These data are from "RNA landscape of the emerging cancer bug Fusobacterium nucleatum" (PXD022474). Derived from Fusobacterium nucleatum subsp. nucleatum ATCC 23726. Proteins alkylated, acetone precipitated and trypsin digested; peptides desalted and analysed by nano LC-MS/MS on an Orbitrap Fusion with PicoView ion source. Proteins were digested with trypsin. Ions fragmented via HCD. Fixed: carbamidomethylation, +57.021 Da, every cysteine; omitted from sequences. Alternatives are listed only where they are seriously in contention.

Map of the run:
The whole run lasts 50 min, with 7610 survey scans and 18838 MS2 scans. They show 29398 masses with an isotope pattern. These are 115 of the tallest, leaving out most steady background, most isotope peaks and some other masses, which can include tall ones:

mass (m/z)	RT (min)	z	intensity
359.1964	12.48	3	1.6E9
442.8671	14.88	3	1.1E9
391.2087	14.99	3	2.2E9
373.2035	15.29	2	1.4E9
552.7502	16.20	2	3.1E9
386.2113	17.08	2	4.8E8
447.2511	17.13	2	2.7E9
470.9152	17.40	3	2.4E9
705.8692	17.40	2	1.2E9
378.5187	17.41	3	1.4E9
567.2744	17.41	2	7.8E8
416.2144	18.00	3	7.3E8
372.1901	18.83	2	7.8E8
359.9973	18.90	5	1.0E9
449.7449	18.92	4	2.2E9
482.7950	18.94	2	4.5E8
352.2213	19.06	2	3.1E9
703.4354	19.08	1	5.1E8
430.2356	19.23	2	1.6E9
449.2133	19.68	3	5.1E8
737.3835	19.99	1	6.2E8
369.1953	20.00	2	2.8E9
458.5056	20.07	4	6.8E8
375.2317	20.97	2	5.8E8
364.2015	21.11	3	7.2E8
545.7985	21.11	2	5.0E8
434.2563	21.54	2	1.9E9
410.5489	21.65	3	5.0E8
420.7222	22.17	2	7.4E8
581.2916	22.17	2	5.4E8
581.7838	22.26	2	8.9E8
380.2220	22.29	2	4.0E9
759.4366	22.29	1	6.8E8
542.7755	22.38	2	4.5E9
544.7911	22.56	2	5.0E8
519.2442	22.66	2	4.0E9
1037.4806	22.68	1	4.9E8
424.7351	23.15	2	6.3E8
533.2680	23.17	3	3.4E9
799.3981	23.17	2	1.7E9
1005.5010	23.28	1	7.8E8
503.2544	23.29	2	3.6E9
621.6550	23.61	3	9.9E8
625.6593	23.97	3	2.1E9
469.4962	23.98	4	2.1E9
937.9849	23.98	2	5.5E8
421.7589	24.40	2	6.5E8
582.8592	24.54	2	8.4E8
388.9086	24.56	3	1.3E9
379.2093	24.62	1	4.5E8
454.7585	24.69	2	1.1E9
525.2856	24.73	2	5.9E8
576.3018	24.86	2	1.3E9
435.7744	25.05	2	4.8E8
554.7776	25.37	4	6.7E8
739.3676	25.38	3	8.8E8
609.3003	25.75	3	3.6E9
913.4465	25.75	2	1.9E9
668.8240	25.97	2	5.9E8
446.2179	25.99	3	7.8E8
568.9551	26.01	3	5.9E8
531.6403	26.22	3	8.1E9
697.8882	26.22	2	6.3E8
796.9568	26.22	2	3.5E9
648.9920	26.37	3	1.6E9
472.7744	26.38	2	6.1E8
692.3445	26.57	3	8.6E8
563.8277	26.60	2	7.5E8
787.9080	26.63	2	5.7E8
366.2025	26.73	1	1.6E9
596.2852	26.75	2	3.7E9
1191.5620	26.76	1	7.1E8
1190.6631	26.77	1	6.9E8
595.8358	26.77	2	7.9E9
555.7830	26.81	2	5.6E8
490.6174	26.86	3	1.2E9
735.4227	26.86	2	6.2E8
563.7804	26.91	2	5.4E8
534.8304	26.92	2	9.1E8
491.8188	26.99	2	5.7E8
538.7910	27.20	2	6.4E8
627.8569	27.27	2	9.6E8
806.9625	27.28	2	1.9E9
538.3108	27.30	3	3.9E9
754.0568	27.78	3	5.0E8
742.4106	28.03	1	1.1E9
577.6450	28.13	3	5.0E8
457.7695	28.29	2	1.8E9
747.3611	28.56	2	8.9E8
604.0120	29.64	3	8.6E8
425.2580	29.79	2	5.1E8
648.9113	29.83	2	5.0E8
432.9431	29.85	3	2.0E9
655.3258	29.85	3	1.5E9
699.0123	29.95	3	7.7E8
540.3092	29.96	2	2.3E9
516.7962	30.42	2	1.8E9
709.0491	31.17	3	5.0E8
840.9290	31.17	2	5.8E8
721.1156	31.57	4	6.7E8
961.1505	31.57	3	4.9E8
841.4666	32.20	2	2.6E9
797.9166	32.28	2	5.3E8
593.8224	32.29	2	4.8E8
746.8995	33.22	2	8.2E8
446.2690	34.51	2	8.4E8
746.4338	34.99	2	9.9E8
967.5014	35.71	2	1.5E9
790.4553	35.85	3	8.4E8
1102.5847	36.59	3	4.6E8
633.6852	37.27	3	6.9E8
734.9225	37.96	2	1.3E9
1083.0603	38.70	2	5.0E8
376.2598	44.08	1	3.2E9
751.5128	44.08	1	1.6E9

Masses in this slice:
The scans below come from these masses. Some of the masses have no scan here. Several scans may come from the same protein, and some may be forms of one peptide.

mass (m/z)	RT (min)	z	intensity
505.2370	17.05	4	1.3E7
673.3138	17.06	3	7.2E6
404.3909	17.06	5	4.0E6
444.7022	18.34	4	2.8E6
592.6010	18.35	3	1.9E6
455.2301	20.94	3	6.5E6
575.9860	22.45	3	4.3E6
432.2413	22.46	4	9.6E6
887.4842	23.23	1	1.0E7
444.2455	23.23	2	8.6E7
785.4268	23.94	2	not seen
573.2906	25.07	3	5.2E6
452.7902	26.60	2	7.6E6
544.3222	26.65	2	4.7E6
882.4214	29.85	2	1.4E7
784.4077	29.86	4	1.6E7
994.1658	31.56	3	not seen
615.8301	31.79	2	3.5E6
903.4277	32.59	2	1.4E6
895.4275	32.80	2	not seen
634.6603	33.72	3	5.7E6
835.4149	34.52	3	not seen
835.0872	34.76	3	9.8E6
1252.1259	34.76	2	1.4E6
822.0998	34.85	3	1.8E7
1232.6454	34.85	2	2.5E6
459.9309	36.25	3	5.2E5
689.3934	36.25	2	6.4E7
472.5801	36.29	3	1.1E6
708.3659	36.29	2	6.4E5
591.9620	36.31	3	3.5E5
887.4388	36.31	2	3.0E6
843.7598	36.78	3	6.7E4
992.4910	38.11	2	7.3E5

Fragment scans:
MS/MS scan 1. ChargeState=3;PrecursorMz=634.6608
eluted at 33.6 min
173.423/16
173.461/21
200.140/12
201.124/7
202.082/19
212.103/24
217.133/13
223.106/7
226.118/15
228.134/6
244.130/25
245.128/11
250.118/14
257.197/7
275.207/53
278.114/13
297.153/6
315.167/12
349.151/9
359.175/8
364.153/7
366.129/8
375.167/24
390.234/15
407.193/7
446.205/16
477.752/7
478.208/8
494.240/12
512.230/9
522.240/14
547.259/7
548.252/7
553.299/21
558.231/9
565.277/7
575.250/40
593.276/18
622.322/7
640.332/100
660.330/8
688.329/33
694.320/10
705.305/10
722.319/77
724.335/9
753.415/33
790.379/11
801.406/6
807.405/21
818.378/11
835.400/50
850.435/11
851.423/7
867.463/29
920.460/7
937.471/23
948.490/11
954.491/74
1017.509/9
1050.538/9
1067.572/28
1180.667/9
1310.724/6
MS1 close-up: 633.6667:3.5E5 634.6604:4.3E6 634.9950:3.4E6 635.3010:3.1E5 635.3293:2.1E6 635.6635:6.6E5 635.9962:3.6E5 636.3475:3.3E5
Peptide call: FPNYAEILSNISYDKK
Probability: 0.95
Source protein: DNA polymerase III, beta subunit (dnaN, D5RFT5)
Assigned peaks:
m/z 275.207: y2
m/z 390.234: y3
m/z 553.299: y4
m/z 640.332: y5
m/z 753.415: y6
m/z 867.463: y7
m/z 954.491: y8
m/z 477.752: y8++
m/z 1067.572: y9
m/z 1180.667: y10
m/z 245.128: b2
m/z 359.175: b3
m/z 522.240: b4
m/z 593.276: b5
m/z 722.319: b6
m/z 835.400: b7
m/z 948.490: b8
m/z 257.197: y2-H2O
m/z 622.322: y5-H2O
m/z 850.435: y7-NH3
m/z 937.471: y8-NH3
m/z 1050.538: y9-NH3
m/z 575.250: b5-H2O
m/z 818.378: b7-NH3
m/z 1017.509: b9-H2O
m/z 217.133: a2
m/z 494.240: a4
m/z 565.277: a5
m/z 694.320: a6
m/z 807.405: a7
m/z 200.140: internal NI-CO
m/z 201.124: internal LS
m/z 202.082: internal SN
m/z 212.103: internal PN
m/z 228.134: internal NI
m/z 244.130: internal DK
m/z 250.118: internal NY-CO
m/z 278.114: internal NY
m/z 315.167: internal LSN
m/z 349.151: internal NYA
m/z 364.153: internal YAE
m/z 366.129: internal SYD
m/z 375.167: internal PNY
m/z 407.193: internal YDK
m/z 446.205: internal PNYA
m/z 688.329: internal PNYAEI

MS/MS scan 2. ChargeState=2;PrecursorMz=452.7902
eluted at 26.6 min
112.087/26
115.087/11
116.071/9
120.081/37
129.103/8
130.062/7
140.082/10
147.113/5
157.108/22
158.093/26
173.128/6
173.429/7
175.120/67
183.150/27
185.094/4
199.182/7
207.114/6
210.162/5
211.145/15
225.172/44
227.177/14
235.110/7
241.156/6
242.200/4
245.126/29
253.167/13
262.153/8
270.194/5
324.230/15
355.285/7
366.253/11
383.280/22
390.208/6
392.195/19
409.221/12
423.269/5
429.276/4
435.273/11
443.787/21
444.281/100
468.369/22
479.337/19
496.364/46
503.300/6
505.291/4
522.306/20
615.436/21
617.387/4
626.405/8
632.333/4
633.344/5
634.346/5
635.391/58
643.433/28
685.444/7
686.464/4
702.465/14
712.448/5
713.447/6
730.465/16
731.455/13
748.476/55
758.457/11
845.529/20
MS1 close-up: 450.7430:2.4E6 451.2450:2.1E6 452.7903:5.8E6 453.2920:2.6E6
Peptide call: RILIFSR
Probability: 0.99
Source protein: DNA polymerase III, beta subunit (dnaN, D5RFT5)
Assigned peaks:
m/z 175.120: y1
m/z 262.153: y2
m/z 409.221: y3
m/z 522.306: y4
m/z 635.391: y5
m/z 748.476: y6
m/z 270.194: b2
m/z 383.280: b3
m/z 496.364: b4
m/z 643.433: b5
m/z 730.465: b6
m/z 157.108: y1-H2O
m/z 158.093: y1-NH3
m/z 245.126: y2-NH3
m/z 392.195: y3-NH3
m/z 731.455: y6-NH3
m/z 253.167: b2-NH3
m/z 366.253: b3-NH3
m/z 479.337: b4-NH3
m/z 626.405: b5-NH3
m/z 712.448: b6-H2O
m/z 242.200: a2
m/z 355.285: a3
m/z 468.369: a4
m/z 615.436: a5
m/z 702.465: a6
m/z 443.787: prec-H2O++
m/z 444.281: prec-NH3++
m/z 199.182: internal IL-CO
m/z 207.114: internal FS-CO
m/z 227.177: internal IL
m/z 235.110: internal FS
m/z 112.087: imm(R-NH3)
m/z 120.081: imm(F)

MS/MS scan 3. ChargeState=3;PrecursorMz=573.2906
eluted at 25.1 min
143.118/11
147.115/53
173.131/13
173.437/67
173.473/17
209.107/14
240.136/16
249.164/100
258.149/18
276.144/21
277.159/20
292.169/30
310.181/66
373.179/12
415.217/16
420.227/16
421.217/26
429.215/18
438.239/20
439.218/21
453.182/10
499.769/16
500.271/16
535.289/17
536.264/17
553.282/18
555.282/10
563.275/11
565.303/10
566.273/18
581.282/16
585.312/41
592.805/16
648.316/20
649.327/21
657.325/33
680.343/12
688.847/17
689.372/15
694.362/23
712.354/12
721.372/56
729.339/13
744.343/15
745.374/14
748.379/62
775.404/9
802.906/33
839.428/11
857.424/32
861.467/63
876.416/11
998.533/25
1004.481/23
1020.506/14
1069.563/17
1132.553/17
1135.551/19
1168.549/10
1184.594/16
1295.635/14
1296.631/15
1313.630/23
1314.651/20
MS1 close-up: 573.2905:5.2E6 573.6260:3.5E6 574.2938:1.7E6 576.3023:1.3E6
Peptide call: IYKEDAHLYFQYK
Probability: 0.99
Source protein: DNA polymerase III, beta subunit (dnaN, D5RFT5)
Assigned peaks:
m/z 147.115: y1
m/z 310.181: y2
m/z 438.239: y3
m/z 585.312: y4
m/z 748.379: y5
m/z 861.467: y6
m/z 998.533: y7
m/z 499.769: y7++
m/z 1069.563: y8
m/z 535.289: y8++
m/z 1184.594: y9
m/z 592.805: y9++
m/z 1313.630: y10
m/z 657.325: y10++
m/z 721.372: y11++
m/z 802.906: y12++
m/z 277.159: b2
m/z 649.327: b5
m/z 857.424: b7
m/z 429.215: b7++
m/z 292.169: y2-H2O
m/z 421.217: y3-NH3
m/z 1295.635: y10-H2O
m/z 1296.631: y10-NH3
m/z 648.316: y10-H2O++
m/z 712.354: y11-H2O++
m/z 839.428: b7-H2O
m/z 249.164: a2
m/z 209.107: internal AH
m/z 240.136: internal KE-H2O
m/z 258.149: internal KE
m/z 373.179: internal KED
m/z 453.182: internal EDAH
m/z 500.271: y7++ isotope

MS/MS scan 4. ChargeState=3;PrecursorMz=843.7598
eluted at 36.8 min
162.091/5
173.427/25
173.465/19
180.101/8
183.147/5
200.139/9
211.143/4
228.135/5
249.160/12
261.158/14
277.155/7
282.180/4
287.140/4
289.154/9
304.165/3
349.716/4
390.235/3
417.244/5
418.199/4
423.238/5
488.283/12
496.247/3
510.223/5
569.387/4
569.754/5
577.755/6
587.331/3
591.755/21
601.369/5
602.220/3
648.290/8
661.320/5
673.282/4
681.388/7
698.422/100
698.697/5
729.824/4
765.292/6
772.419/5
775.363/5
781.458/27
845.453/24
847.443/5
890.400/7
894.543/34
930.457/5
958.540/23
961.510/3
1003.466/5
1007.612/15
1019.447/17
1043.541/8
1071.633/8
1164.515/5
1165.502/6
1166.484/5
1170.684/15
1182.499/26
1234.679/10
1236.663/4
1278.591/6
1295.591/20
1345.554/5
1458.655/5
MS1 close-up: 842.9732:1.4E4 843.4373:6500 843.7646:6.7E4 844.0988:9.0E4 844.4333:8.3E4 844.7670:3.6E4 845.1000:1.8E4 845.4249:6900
Peptide call: (+26.02)-VYEKDNDEYIYILM(+15.99)PLALRE
Probability: 0.60
Source protein: DNA polymerase III, beta subunit (dnaN, D5RFT5), if the peptide is right
Assigned peaks:
m/z 304.165: y2
m/z 417.244: y3
m/z 488.283: y4
m/z 601.369: y5
m/z 698.422: y6
m/z 349.716: y6++
m/z 845.453: y7
m/z 423.238: y7++
m/z 958.540: y8
m/z 1071.633: y9
m/z 1234.679: y10
m/z 289.154: b2
m/z 418.199: b3
m/z 661.320: b5
m/z 775.363: b6
m/z 890.400: b7
m/z 1019.447: b8
m/z 510.223: b8++
m/z 1182.499: b9
m/z 591.755: b9++
m/z 1295.591: b10
m/z 648.290: b10++
m/z 1458.655: b11
m/z 729.824: b11++
m/z 287.140: y2-NH3
m/z 681.388: y6-NH3
m/z 781.458: y7-CH4SO
m/z 894.543: y8-CH4SO
m/z 261.158: a2
m/z 211.143: internal PL
m/z 249.160: internal YI-CO
m/z 277.155: internal YI
m/z 282.180: internal PLA

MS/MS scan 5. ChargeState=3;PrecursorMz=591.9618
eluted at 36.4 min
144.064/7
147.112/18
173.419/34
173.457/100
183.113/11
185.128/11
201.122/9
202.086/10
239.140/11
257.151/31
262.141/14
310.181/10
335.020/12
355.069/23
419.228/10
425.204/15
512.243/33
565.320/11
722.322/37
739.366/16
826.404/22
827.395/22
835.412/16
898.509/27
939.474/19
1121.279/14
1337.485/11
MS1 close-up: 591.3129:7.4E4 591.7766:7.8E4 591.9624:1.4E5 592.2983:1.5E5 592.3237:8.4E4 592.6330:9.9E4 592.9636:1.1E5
Relative to scan 1, this peptide measures about 128.10 Da lighter. Recurring here: scan 1's b6 and b7. Shifted by that mass: that scan's y2 to 147.112 (y1 here), y3 to 262.141 (y2 here), y4 to 425.204 (y3 here), y5 to 512.243 (y4 here), y7 to 739.366 (y6 here).
Peptide call: FPNYAEILSNISYDK
Probability: 0.99
Source protein: DNA polymerase III, beta subunit (dnaN, D5RFT5)
Assigned peaks:
m/z 147.112: y1
m/z 262.141: y2
m/z 425.204: y3
m/z 512.243: y4
m/z 739.366: y6
m/z 826.404: y7
m/z 939.474: y8
m/z 722.322: b6
m/z 835.412: b7

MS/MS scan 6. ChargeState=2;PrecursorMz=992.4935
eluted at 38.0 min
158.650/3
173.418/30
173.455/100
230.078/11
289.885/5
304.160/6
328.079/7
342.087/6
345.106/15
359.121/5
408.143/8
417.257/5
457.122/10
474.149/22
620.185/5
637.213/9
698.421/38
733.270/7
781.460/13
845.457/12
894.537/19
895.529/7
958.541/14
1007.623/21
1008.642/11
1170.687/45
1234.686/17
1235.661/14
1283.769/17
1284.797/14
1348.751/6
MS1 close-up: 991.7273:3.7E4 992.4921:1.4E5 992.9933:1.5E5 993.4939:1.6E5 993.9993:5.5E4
Peptide call: DNDEYIYILM(+15.99)PLALRE
Probability: 0.99
Source protein: DNA polymerase III, beta subunit (dnaN, D5RFT5)
Assigned peaks:
m/z 304.160: y2
m/z 698.421: y6
m/z 845.457: y7
m/z 958.541: y8
m/z 1234.686: y10
m/z 230.078: b2
m/z 345.106: b3
m/z 474.149: b4
m/z 637.213: b5
m/z 781.460: y7-CH4SO
m/z 894.537: y8-CH4SO
m/z 1007.623: y9-CH4SO
m/z 1170.687: y10-CH4SO
m/z 1283.769: y11-CH4SO
m/z 328.079: b3-NH3
m/z 457.122: b4-NH3
m/z 620.185: b5-NH3
m/z 733.270: b6-NH3
m/z 359.121: internal NDE
m/z 408.143: internal DEY

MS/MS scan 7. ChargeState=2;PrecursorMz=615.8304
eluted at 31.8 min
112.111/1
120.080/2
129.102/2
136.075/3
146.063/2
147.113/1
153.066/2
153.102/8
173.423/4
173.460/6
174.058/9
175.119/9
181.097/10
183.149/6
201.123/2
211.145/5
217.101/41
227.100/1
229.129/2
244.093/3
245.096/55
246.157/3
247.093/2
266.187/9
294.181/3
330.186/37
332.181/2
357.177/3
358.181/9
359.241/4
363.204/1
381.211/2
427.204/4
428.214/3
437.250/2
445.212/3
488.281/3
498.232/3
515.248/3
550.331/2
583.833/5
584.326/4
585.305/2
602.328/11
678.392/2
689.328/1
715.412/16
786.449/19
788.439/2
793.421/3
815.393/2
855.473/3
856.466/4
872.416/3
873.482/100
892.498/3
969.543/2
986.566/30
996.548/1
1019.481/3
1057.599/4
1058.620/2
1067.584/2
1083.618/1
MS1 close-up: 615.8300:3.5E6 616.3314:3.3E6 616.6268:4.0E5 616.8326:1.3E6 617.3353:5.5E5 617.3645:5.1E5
Peptide call: (+26.02)-M(+15.99)AISALNEIAR
Probability: 0.90
Source protein: DNA polymerase III, beta subunit (dnaN, D5RFT5)
Assigned peaks:
m/z 175.119: y1
m/z 246.157: y2
m/z 359.241: y3
m/z 488.281: y4
m/z 602.328: y5
m/z 715.412: y6
m/z 786.449: y7
m/z 873.482: y8
m/z 986.566: y9
m/z 1057.599: y10
m/z 174.058: b1
m/z 245.096: b2
m/z 358.181: b3
m/z 445.212: b4
m/z 872.416: b8
m/z 229.129: y2-NH3
m/z 585.305: y5-NH3
m/z 855.473: y8-H2O
m/z 969.543: y9-NH3
m/z 181.097: b2-CH4SO
m/z 294.181: b3-CH4SO
m/z 381.211: b4-CH4SO
m/z 427.204: b4-H2O
m/z 146.063: a1
m/z 217.101: a2
m/z 330.186: a3
m/z 583.833: prec-CH4SO++
m/z 201.123: internal IS
m/z 244.093: internal NE
m/z 357.177: internal LNE
m/z 428.214: internal ALNE

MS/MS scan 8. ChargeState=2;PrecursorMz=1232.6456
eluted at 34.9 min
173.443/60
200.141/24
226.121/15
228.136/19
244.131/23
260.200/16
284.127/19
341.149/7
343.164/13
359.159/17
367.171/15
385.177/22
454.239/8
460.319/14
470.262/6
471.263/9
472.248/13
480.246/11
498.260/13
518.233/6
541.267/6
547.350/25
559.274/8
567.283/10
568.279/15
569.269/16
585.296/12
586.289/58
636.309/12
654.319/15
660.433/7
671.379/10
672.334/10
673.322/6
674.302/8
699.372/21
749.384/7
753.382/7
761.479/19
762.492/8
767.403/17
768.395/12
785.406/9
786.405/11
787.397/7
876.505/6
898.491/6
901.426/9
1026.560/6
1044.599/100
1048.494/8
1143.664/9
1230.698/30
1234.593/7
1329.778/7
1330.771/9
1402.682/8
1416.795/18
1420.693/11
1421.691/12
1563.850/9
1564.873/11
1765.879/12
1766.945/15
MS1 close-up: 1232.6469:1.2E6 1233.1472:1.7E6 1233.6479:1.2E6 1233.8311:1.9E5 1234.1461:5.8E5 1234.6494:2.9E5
Peptide call: NIDKDISDFSVSVPADTISSIIK
Probability: 0.99
Source protein: DNA polymerase III, beta subunit (dnaN, D5RFT5)
Assigned peaks:
m/z 260.200: y2
m/z 460.319: y4
m/z 547.350: y5
m/z 660.433: y6
m/z 761.479: y7
m/z 876.505: y8
m/z 1044.599: y10
m/z 1143.664: y11
m/z 1230.698: y12
m/z 1329.778: y13
m/z 1416.795: y14
m/z 1563.850: y15
m/z 228.136: b2
m/z 343.164: b3
m/z 471.263: b4
m/z 586.289: b5
m/z 699.372: b6
m/z 786.405: b7
m/z 901.426: b8
m/z 1048.494: b9
m/z 1234.593: b11
m/z 1420.693: b13
m/z 454.239: b4-NH3
m/z 568.279: b5-H2O
m/z 569.269: b5-NH3
m/z 768.395: b7-H2O
m/z 1402.682: b13-H2O
m/z 200.141: a2
m/z 671.379: a6
m/z 244.131: internal DK
m/z 284.127: internal PAD
m/z 359.159: internal DKD
m/z 498.260: internal PADTI
m/z 1330.771: y13 isotope
m/z 1421.691: b13 isotope

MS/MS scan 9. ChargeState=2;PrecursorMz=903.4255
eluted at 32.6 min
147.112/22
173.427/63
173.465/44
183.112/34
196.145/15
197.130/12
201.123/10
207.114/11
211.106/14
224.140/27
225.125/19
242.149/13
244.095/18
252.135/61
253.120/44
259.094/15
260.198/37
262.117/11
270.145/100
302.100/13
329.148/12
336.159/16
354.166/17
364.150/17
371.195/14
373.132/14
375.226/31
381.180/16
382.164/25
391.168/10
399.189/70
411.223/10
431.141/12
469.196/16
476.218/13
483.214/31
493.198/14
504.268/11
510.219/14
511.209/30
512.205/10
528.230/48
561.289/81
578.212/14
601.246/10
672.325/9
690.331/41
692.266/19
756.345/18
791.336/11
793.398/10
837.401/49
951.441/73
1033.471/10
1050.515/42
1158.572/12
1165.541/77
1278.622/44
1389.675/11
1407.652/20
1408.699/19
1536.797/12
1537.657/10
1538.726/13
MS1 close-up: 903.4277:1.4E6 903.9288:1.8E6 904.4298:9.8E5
Peptide call: (+42.01)-INEELDVNFEGEDLK
Probability: 0.25
Source protein: DNA polymerase III, beta subunit (dnaN, D5RFT5), if the peptide is right
Assigned peaks:
m/z 147.112: y1
m/z 260.198: y2
m/z 375.226: y3
m/z 504.268: y4
m/z 561.289: y5
m/z 690.331: y6
m/z 837.401: y7
m/z 951.441: y8
m/z 1050.515: y9
m/z 1165.541: y10
m/z 1278.622: y11
m/z 1407.652: y12
m/z 270.145: b2
m/z 399.189: b3
m/z 528.230: b4
m/z 756.345: b6
m/z 672.325: y6-H2O
m/z 252.135: b2-H2O
m/z 253.120: b2-NH3
m/z 381.180: b3-H2O
m/z 382.164: b3-NH3
m/z 510.219: b4-H2O
m/z 511.209: b4-NH3
m/z 242.149: a2
m/z 371.195: a3
m/z 244.095: internal NE
m/z 259.094: internal EE
m/z 262.117: internal NF
m/z 302.100: internal GED
m/z 329.148: internal DVN
m/z 431.141: internal EGED
m/z 476.218: internal DVNF

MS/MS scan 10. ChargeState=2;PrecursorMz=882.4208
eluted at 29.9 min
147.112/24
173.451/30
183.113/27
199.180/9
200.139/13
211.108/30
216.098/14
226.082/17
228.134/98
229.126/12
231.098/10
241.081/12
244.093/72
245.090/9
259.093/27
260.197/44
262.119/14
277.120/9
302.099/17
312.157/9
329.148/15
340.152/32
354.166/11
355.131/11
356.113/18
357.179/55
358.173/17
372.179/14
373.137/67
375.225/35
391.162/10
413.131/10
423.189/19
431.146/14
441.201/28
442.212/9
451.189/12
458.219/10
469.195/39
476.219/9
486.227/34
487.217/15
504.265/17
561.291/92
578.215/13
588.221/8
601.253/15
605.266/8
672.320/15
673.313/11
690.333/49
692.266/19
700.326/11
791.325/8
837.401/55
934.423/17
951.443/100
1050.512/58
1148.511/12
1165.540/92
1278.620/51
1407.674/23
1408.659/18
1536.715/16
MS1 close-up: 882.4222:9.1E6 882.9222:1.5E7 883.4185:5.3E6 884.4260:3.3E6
Peptide call: INEELDVNFEGEDLK
Probability: 0.99
Source protein: DNA polymerase III, beta subunit (dnaN, D5RFT5)
Assigned peaks:
m/z 147.112: y1
m/z 260.197: y2
m/z 375.225: y3
m/z 504.265: y4
m/z 561.291: y5
m/z 690.333: y6
m/z 837.401: y7
m/z 951.443: y8
m/z 476.219: y8++
m/z 1050.512: y9
m/z 1165.540: y10
m/z 1278.620: y11
m/z 1407.674: y12
m/z 1536.715: y13
m/z 228.134: b2
m/z 357.179: b3
m/z 486.227: b4
m/z 672.320: y6-H2O
m/z 673.313: y6-NH3
m/z 934.423: y8-NH3
m/z 1148.511: y10-NH3
m/z 211.108: b2-NH3
m/z 340.152: b3-NH3
m/z 469.195: b4-NH3
m/z 200.139: a2
m/z 216.098: internal NE-CO
m/z 226.082: internal NE-H2O
m/z 231.098: internal EE-CO
m/z 241.081: internal EE-H2O
m/z 244.093: internal NE
m/z 259.093: internal EE
m/z 262.119: internal NF
m/z 277.120: internal FE
m/z 302.099: internal GED
m/z 329.148: internal DVN
m/z 354.166: internal EEL-H2O
m/z 372.179: internal EEL
m/z 373.137: internal NEE
m/z 391.162: internal NFE

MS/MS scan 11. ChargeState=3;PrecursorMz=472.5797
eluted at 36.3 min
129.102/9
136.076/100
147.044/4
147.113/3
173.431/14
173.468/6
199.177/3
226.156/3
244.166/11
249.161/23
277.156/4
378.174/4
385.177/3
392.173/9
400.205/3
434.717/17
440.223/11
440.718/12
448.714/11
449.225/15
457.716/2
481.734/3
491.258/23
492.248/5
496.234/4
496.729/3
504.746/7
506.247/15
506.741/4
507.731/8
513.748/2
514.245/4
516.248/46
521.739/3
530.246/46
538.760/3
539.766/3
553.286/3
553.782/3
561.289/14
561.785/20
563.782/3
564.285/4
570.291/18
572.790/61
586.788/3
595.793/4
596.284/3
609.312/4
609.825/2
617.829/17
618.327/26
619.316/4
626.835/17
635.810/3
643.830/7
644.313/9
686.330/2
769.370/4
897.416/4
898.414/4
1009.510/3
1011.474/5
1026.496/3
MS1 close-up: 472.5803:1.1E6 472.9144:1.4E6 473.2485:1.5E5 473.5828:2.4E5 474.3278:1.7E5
Peptide call: YLLEFIQNIPK plus a calcium ion in place of two protons (+37.947 Da), site not determined
Probability: 0.90
Source protein: DNA polymerase III, beta subunit (dnaN, D5RFT5)
Assigned peaks:
m/z 147.113: y1
m/z 244.166: y2
m/z 1026.496: y8
m/z 513.748: y8++
m/z 570.291: y9++
m/z 626.835: y10++
m/z 277.156: b2
m/z 129.102: y1-H2O
m/z 226.156: y2-H2O
m/z 504.746: y8-H2O++
m/z 561.289: y9-H2O++
m/z 561.785: y9-NH3++
m/z 617.829: y10-H2O++
m/z 618.327: y10-NH3++
m/z 249.161: a2
m/z 136.076: imm(Y)

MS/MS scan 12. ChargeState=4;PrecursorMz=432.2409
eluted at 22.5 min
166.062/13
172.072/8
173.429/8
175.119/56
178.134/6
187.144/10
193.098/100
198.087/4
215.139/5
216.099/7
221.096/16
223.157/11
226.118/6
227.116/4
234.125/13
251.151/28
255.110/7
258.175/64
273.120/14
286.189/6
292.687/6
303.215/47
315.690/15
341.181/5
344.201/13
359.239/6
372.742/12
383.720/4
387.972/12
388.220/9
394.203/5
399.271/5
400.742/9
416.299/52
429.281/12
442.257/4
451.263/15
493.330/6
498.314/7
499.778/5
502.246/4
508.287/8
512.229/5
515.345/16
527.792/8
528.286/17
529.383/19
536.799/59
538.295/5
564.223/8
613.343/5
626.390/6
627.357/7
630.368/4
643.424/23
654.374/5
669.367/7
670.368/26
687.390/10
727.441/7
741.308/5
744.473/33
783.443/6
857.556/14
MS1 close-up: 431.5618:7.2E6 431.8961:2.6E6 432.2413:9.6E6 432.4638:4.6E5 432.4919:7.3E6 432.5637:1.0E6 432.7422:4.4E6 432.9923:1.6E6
Peptide call: LHM(+15.99)NNDKLTNLLKR
Probability: 0.99
Source protein: DNA polymerase III, beta subunit (dnaN, D5RFT5)
Assigned peaks:
m/z 175.119: y1
m/z 303.215: y2
m/z 416.299: y3
m/z 529.383: y4
m/z 643.424: y5
m/z 744.473: y6
m/z 372.742: y6++
m/z 857.556: y7
m/z 429.281: y7++
m/z 493.330: y8++
m/z 538.295: y13+++
m/z 251.151: b2
m/z 512.229: b4
m/z 741.308: b6
m/z 286.189: y2-NH3
m/z 399.271: y3-NH3
m/z 626.390: y5-NH3
m/z 727.441: y6-NH3
m/z 223.157: a2

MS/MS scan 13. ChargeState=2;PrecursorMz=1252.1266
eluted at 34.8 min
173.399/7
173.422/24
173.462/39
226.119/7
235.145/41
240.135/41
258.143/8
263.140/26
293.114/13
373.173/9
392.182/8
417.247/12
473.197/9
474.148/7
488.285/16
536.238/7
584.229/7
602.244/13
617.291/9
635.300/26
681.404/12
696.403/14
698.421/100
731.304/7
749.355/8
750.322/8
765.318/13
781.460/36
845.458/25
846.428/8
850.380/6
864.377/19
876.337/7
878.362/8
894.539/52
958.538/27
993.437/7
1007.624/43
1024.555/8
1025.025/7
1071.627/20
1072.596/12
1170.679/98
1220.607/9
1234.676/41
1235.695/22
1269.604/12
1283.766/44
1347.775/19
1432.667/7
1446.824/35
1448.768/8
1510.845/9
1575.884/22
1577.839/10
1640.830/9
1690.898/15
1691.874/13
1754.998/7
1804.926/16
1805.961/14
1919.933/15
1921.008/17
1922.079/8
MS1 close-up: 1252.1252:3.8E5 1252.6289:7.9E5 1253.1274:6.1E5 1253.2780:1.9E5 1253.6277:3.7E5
Relative to scan 6, this peptide measures about 519.27 Da heavier. The peaks in common include that scan's y6, y7 and y8. Moved by the same mass: that scan's b2 to 749.355 (b6 here), b3 to 864.377 (b7 here).
Peptide call: VYEKDNDEYIYILM(+15.99)PLALRE
Probability: 0.99
Source protein: DNA polymerase III, beta subunit (dnaN, D5RFT5)
Assigned peaks:
m/z 417.247: y3
m/z 488.285: y4
m/z 698.421: y6
m/z 845.458: y7
m/z 958.538: y8
m/z 1071.627: y9
m/z 1347.775: y11
m/z 1510.845: y12
m/z 263.140: b2
m/z 392.182: b3
m/z 635.300: b5
m/z 749.355: b6
m/z 864.377: b7
m/z 781.460: y7-CH4SO
m/z 894.539: y8-CH4SO
m/z 1007.624: y9-CH4SO
m/z 1575.884: y13-CH4SO
m/z 617.291: b5-H2O
m/z 235.145: a2
m/z 373.173: internal EKD
m/z 473.197: internal KDND
m/z 474.148: internal DNDE
m/z 536.238: internal YEKD

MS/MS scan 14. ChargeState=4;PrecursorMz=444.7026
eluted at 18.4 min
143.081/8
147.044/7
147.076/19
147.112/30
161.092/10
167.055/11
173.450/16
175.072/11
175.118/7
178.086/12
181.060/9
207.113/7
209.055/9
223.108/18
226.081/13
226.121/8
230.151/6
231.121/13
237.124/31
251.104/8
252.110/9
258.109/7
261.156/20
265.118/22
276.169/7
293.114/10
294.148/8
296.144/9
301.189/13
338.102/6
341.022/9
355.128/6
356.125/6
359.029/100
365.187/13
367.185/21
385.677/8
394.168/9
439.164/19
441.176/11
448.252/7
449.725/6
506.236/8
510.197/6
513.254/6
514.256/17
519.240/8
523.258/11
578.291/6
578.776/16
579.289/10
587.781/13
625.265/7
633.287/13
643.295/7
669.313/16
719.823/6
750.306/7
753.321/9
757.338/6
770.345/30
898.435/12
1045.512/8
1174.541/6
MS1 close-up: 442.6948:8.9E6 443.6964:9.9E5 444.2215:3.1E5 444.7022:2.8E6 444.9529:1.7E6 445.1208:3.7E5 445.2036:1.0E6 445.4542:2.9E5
Peptide call: YSSTYEFKHNEENK
Probability: 0.99
Source protein: DNA polymerase III, beta subunit (dnaN, D5RFT5)
Assigned peaks:
m/z 147.112: y1
m/z 261.156: y2
m/z 519.240: y4
m/z 633.287: y5
m/z 770.345: y6
m/z 385.677: y6++
m/z 898.435: y7
m/z 449.725: y7++
m/z 1045.512: y8
m/z 523.258: y8++
m/z 1174.541: y9
m/z 587.781: y9++
m/z 669.313: y10++
m/z 251.104: b2
m/z 753.321: y6-NH3
m/z 514.256: y8-H2O++
m/z 578.776: y9-H2O++
m/z 223.108: a2
m/z 510.197: internal HNEE

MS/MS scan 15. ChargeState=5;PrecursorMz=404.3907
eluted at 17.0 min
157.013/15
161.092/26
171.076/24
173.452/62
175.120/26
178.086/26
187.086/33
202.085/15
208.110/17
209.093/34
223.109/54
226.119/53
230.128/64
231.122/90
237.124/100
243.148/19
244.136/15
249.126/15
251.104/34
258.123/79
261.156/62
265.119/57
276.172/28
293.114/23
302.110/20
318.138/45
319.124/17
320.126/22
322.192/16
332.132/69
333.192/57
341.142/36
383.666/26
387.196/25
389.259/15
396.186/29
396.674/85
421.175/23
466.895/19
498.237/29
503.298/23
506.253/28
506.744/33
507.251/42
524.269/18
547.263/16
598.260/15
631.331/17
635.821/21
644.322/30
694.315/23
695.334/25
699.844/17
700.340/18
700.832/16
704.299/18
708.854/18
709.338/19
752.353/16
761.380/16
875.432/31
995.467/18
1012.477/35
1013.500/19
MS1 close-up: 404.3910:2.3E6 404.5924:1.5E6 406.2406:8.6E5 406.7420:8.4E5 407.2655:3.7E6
Compared with scan 14, this peptide measures about 242.14 Da heavier. Recurring here: scan 14's b2 and y2. Moved by the same mass, divided by the ion's charge: scan 14's y4 to 761.380 (y6 here), y5 to 875.432 (y7 here), y6 to 1012.477 (y8 here), y6++ to 506.744 (y8++ here), y8++ to 644.322 (y10++ here).
Peptide call: YSSTYEFKHNEENKNK
Probability: 0.99
Source protein: DNA polymerase III, beta subunit (dnaN, D5RFT5)
Assigned peaks:
m/z 261.156: y2
m/z 503.298: y4
m/z 761.380: y6
m/z 875.432: y7
m/z 1012.477: y8
m/z 506.744: y8++
m/z 644.322: y10++
m/z 708.854: y11++
m/z 251.104: b2
m/z 995.467: y8-NH3
m/z 498.237: y8-NH3++
m/z 635.821: y10-NH3++
m/z 699.844: y11-H2O++
m/z 700.340: y11-NH3++
m/z 320.126: b3-H2O
m/z 421.175: b4-H2O
m/z 223.109: a2

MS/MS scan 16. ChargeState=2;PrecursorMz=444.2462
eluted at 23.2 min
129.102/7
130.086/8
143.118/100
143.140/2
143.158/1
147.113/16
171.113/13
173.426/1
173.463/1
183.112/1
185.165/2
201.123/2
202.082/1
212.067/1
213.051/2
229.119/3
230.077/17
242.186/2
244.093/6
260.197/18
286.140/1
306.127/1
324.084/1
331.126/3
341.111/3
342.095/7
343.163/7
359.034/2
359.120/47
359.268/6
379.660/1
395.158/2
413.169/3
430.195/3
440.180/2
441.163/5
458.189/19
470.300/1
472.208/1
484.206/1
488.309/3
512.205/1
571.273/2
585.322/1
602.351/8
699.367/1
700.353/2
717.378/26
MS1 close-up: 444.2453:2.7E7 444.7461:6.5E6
Peptide call: GLDNEVIK
Probability: 0.99
Source protein: DNA polymerase III, beta subunit (dnaN, D5RFT5)
Assigned peaks:
m/z 147.113: y1
m/z 260.197: y2
m/z 359.268: y3
m/z 488.309: y4
m/z 602.351: y5
m/z 717.378: y6
m/z 171.113: b2
m/z 286.140: b3
m/z 129.102: y1-H2O
m/z 130.086: y1-NH3
m/z 242.186: y2-H2O
m/z 470.300: y4-H2O
m/z 585.322: y5-NH3
m/z 699.367: y6-H2O
m/z 700.353: y6-NH3
m/z 143.118: a2
m/z 201.123: internal LD-CO
m/z 202.082: internal DN-CO
m/z 229.119: internal LD
m/z 230.077: internal DN
m/z 244.093: internal NE
m/z 341.111: internal DNE-H2O
m/z 343.163: internal LDN
m/z 359.120: internal DNE
m/z 458.189: internal DNEV
m/z 472.208: internal LDNE

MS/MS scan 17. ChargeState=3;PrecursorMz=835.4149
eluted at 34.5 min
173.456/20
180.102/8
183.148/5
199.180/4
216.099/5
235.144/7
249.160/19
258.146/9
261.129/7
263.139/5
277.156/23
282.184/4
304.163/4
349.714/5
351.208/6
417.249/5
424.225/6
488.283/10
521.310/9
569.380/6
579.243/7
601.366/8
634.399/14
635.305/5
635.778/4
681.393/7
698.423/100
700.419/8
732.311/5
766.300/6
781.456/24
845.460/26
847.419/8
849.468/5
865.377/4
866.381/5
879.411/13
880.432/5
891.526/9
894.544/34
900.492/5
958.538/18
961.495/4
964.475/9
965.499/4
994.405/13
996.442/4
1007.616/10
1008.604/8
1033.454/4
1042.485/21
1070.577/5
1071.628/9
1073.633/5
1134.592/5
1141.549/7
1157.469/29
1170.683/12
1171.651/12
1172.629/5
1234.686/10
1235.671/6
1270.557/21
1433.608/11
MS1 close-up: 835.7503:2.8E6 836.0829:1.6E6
Relative to scan 13, this peptide measures about 0.98 Da heavier. The peaks in common include that scan's b2, b5, y3, y4, y6, y7, y8 and y9.
Peptide call: VYEKDN(+0.98)DEYIYILM(+15.99)PLALRE
Probability: 0.95
Source protein: DNA polymerase III, beta subunit (dnaN, D5RFT5)
Assigned peaks:
m/z 304.163: y2
m/z 417.249: y3
m/z 488.283: y4
m/z 601.366: y5
m/z 698.423: y6
m/z 349.714: y6++
m/z 845.460: y7
m/z 958.538: y8
m/z 1071.628: y9
m/z 1234.686: y10
m/z 263.139: b2
m/z 635.305: b5
m/z 994.405: b8
m/z 1157.469: b9
m/z 579.243: b9++
m/z 1270.557: b10
m/z 635.778: b10++
m/z 1433.608: b11
m/z 681.393: y6-NH3
m/z 781.456: y7-CH4SO
m/z 894.544: y8-CH4SO
m/z 732.311: b6-H2O
m/z 235.144: a2
m/z 249.160: internal YI-CO
m/z 258.146: internal EK
m/z 261.129: internal LM(+15.99)
m/z 277.156: internal YI
m/z 282.184: internal PLA

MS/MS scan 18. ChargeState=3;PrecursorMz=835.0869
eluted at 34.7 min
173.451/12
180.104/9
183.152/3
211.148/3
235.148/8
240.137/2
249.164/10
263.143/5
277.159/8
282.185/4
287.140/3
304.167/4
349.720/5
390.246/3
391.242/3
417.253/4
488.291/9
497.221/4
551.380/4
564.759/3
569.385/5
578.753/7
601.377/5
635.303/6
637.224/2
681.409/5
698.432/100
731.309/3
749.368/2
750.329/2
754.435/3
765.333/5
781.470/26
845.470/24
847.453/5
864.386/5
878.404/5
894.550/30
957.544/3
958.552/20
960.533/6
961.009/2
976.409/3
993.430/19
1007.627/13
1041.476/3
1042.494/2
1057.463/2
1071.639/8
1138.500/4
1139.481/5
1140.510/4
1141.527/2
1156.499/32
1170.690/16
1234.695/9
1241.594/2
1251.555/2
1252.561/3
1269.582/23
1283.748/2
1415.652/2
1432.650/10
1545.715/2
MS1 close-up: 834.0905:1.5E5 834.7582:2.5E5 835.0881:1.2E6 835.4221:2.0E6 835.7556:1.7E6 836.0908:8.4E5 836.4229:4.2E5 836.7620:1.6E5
The same neutral mass as scan 13, in a different charge state and at about the same time. Recurring here: scan 13's b2, b7, y3, y4, y6, y7, y8 and y9.
Peptide call: VYEKDNDEYIYILM(+15.99)PLALRE
Probability: 0.99
Source protein: DNA polymerase III, beta subunit (dnaN, D5RFT5)
Assigned peaks:
m/z 304.167: y2
m/z 417.253: y3
m/z 488.291: y4
m/z 601.377: y5
m/z 698.432: y6
m/z 349.720: y6++
m/z 845.470: y7
m/z 958.552: y8
m/z 1071.639: y9
m/z 1234.695: y10
m/z 263.143: b2
m/z 864.386: b7
m/z 993.430: b8
m/z 497.221: b8++
m/z 1156.499: b9
m/z 578.753: b9++
m/z 1269.582: b10
m/z 1432.650: b11
m/z 287.140: y2-NH3
m/z 681.409: y6-NH3
m/z 781.470: y7-CH4SO
m/z 894.550: y8-CH4SO
m/z 976.409: b8-NH3
m/z 1139.481: b9-NH3
m/z 1252.561: b10-NH3
m/z 235.148: a2
m/z 1241.594: a10
m/z 183.152: internal PL-CO
m/z 211.148: internal PL
m/z 249.164: internal YI-CO
m/z 277.159: internal YI
m/z 282.185: internal PLA
m/z 390.246: internal IYI

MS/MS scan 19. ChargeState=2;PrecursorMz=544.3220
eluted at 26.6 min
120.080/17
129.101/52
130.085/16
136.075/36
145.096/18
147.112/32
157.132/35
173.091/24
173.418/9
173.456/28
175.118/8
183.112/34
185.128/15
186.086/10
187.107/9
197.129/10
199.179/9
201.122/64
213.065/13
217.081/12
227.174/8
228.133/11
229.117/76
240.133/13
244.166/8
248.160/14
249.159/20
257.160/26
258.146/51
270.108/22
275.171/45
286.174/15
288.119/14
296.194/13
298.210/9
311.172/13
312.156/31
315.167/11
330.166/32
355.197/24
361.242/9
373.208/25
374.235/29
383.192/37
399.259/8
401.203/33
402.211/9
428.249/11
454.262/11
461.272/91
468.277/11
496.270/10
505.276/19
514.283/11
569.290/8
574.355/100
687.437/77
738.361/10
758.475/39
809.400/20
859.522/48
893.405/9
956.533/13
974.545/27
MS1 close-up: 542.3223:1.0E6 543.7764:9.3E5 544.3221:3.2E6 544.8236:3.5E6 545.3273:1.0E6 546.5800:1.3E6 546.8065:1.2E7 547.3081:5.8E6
Peptide call: LDTAIISVQK
Probability: 0.99
Source protein: Glutaconate CoA-transferase subunit A (gctA, D5RC25)
Assigned peaks:
m/z 147.112: y1
m/z 275.171: y2
m/z 374.235: y3
m/z 461.272: y4
m/z 574.355: y5
m/z 687.437: y6
m/z 758.475: y7
m/z 859.522: y8
m/z 974.545: y9
m/z 229.117: b2
m/z 330.166: b3
m/z 401.203: b4
m/z 514.283: b5
m/z 129.101: y1-H2O
m/z 130.085: y1-NH3
m/z 257.160: y2-H2O
m/z 258.146: y2-NH3
m/z 956.533: y9-H2O
m/z 312.156: b3-H2O
m/z 383.192: b4-H2O
m/z 496.270: b5-H2O
m/z 201.122: a2
m/z 373.208: a4
m/z 145.096: internal TA-CO
m/z 157.132: internal AI-CO
m/z 173.091: internal TA
m/z 185.128: internal AI
m/z 187.107: internal SV
m/z 199.179: internal II-CO
m/z 217.081: internal DT
m/z 227.174: internal II
m/z 228.133: internal VQ
m/z 270.108: internal DTA-H2O
m/z 286.174: internal TAI
m/z 288.119: internal DTA
m/z 298.210: internal AII
m/z 315.167: internal SVQ
m/z 399.259: internal TAII
m/z 428.249: internal ISVQ

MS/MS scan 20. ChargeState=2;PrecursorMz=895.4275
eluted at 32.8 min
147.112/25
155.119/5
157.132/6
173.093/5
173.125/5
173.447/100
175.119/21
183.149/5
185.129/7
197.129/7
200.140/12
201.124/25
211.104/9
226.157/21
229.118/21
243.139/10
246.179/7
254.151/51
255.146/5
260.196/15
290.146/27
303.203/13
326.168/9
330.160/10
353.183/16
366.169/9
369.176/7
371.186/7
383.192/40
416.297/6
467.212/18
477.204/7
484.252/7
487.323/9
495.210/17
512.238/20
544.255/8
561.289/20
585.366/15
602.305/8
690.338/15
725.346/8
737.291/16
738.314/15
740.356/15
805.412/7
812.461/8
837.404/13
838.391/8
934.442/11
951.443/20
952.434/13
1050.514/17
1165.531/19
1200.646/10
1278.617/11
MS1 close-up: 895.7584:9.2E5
Relative to scan 10, the neutral mass is about 26.01 Da heavier. The peaks in common include scan 10's y2, y5, y6, y7, y8, y9, y10 and y11. Moved by the same mass: that scan's b2 to 254.151, b3 to 383.192, b4 to 512.238.
Peptide call: (+26.02)-INEELDVNFEGEDLK
Probability: 0.85
Source protein: DNA polymerase III, beta subunit (dnaN, D5RFT5)
Assigned peaks:
m/z 147.112: y1
m/z 260.196: y2
m/z 561.289: y5
m/z 690.338: y6
m/z 837.404: y7
m/z 951.443: y8
m/z 1050.514: y9
m/z 1165.531: y10
m/z 1278.617: y11
m/z 254.151: b2
m/z 383.192: b3
m/z 512.238: b4
m/z 740.356: b6
m/z 544.255: y5-NH3
m/z 467.212: y8-H2O++
m/z 366.169: b3-NH3
m/z 495.210: b4-NH3
m/z 226.157: a2
m/z 201.124: internal LD-CO
m/z 229.118: internal LD

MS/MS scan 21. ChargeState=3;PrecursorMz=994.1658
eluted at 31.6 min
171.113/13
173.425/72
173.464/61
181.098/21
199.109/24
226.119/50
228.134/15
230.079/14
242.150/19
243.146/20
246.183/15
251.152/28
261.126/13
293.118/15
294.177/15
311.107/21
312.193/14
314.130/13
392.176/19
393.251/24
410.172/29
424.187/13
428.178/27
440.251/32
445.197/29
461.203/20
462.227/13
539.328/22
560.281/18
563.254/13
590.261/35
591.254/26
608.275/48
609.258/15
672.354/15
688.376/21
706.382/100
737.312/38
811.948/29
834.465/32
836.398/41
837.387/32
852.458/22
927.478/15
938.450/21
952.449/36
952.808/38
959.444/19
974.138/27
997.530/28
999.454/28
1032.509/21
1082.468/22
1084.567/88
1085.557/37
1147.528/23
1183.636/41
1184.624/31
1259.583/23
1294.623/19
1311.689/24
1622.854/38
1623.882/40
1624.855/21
Peptide call: DSNKYEVYM(+15.99)LPTLQVWYKPTDFVK
Probability: 0.75
Assigned peaks:
m/z 246.183: y2
m/z 393.251: y3
m/z 706.382: y6
m/z 834.465: y7
m/z 997.530: y8
m/z 1183.636: y9
m/z 1624.855: y13
m/z 445.197: b4
m/z 608.275: b5
m/z 737.312: b6
m/z 999.454: b8
m/z 1259.583: b10
m/z 1294.623: b21++
m/z 688.376: y6-H2O
m/z 852.458: y14-H2O++
m/z 428.178: b4-NH3
m/z 590.261: b5-H2O
m/z 410.172: b7-NH3++
m/z 312.193: internal LPT
m/z 440.251: internal PTLQ
m/z 461.203: internal PTDF

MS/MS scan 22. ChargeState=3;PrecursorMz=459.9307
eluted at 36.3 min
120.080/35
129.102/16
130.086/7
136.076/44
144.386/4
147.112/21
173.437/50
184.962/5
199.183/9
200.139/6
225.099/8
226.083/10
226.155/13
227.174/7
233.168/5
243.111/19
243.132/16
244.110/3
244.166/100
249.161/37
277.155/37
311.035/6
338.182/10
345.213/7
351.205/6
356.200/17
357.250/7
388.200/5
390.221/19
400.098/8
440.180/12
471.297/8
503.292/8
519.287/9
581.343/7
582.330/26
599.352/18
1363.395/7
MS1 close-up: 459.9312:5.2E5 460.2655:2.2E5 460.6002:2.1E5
Against scan 11, this peptide measures about 37.95 Da lighter. Recurring here: scan 11's b2, y1 and y2.
Peptide call: YLLEFIQNIPK
Probability: 0.99
Source protein: DNA polymerase III, beta subunit (dnaN, D5RFT5)
Assigned peaks:
m/z 147.112: y1
m/z 244.166: y2
m/z 357.250: y3
m/z 471.297: y4
m/z 599.352: y5
m/z 277.155: b2
m/z 519.287: b4
m/z 129.102: y1-H2O
m/z 130.086: y1-NH3
m/z 226.155: y2-H2O
m/z 582.330: y5-NH3
m/z 249.161: a2
m/z 199.183: internal LL-CO
m/z 227.174: internal LL
m/z 243.111: internal QN
m/z 120.080: imm(F)
m/z 136.076: imm(Y)

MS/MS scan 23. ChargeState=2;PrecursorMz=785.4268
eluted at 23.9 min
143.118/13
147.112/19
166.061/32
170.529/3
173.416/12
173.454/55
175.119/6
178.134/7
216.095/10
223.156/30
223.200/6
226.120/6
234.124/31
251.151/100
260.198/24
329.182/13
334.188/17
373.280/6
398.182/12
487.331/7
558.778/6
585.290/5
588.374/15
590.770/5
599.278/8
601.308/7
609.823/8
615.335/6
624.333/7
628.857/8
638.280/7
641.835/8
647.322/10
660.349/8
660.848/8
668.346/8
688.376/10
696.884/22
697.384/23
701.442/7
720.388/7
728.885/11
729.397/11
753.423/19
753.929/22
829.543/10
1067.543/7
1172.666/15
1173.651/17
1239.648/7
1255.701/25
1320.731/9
Compared with scan 12, this peptide measures about 156.10 Da lighter. Shared peaks include scan 12's b2. Moved by the same mass: that scan's y3 to 260.198 (y2 here), y4 to 373.280 (y3 here), y5 to 487.331 (y4 here), y6 to 588.374 (y5 here).
Peptide call: LHM(+15.99)NNDKLTNLLK
Probability: 0.99
Source protein: DNA polymerase III, beta subunit (dnaN, D5RFT5)
Assigned peaks:
m/z 147.112: y1
m/z 260.198: y2
m/z 373.280: y3
m/z 487.331: y4
m/z 588.374: y5
m/z 701.442: y6
m/z 829.543: y7
m/z 1172.666: y10
m/z 660.349: y11++
m/z 728.885: y12++
m/z 251.151: b2
m/z 398.182: b3
m/z 599.278: b10++
m/z 1255.701: y11-CH4SO
m/z 696.884: y12-CH4SO++
m/z 334.188: b3-CH4SO
m/z 590.770: b10-NH3++
m/z 647.322: b11-NH3++
m/z 223.156: a2
m/z 753.423: prec-CH4SO++
m/z 329.182: internal LTN
m/z 660.848: y11++ isotope
m/z 697.384: y12-CH4SO++ isotope
m/z 753.929: prec-CH4SO++ isotope

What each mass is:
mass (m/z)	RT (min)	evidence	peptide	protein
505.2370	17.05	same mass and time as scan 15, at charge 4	YSSTYEFKHNEENKNK	dnaN
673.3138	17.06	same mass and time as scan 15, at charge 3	YSSTYEFKHNEENKNK	dnaN
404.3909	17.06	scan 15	YSSTYEFKHNEENKNK	dnaN
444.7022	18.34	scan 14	YSSTYEFKHNEENK	dnaN
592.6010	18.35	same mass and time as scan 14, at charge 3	YSSTYEFKHNEENK	dnaN
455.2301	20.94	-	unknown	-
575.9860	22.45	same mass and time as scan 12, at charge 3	LHM(+15.99)NNDKLTNLLKR	dnaN
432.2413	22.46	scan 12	LHM(+15.99)NNDKLTNLLKR	dnaN
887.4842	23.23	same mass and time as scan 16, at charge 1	GLDNEVIK	dnaN
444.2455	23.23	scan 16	GLDNEVIK	dnaN
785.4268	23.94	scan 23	LHM(+15.99)NNDKLTNLLK	dnaN
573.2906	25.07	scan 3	IYKEDAHLYFQYK	dnaN
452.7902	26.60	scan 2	RILIFSR	dnaN
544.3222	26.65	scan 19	LDTAIISVQK	gctA
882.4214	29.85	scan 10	INEELDVNFEGEDLK	dnaN
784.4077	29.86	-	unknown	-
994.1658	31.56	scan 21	DSNKYEVYM(+15.99)LPTLQVWYKPTDFVK (uncertain)	-
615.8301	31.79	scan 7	(+26.02)-M(+15.99)AISALNEIAR	dnaN
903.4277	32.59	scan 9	(+42.01)-INEELDVNFEGEDLK (only a guess)	dnaN, if the peptide is right
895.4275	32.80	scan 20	(+26.02)-INEELDVNFEGEDLK	dnaN
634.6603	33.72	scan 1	FPNYAEILSNISYDKK	dnaN
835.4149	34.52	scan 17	VYEKDN(+0.98)DEYIYILM(+15.99)PLALRE	dnaN
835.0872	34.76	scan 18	VYEKDNDEYIYILM(+15.99)PLALRE	dnaN
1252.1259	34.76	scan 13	VYEKDNDEYIYILM(+15.99)PLALRE	dnaN
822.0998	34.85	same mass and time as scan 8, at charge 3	NIDKDISDFSVSVPADTISSIIK	dnaN
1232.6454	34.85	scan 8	NIDKDISDFSVSVPADTISSIIK	dnaN
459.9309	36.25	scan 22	YLLEFIQNIPK	dnaN
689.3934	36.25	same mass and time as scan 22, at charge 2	YLLEFIQNIPK	dnaN
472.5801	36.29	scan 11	YLLEFIQNIPK + a calcium ion in place of two protons (+37.947 Da) (site open)	dnaN
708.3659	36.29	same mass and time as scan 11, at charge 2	YLLEFIQNIPK with a calcium ion in place of two protons (+37.947 Da); the site is not settled	dnaN
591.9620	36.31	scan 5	FPNYAEILSNISYDK	dnaN
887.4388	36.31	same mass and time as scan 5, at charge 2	FPNYAEILSNISYDK	dnaN
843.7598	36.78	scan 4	(+26.02)-VYEKDNDEYIYILM(+15.99)PLALRE (uncertain)	dnaN, if the peptide is right
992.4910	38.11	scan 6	DNDEYIYILM(+15.99)PLALRE	dnaN

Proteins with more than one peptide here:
- Scans 1, 2, 3, 5, 6, 7, 8, 10, 11, 12, 13, 14, 15, 16, 17, 18, 20, 22 and 23: 15 peptides of DNA polymerase III, beta subunit (dnaN, D5RFT5). These scans cover residues 186-208, 212-232, 245-280, 287-328, 335-345 and 362-381 of its 381 residues. Scans 4 and 9 may belong here too.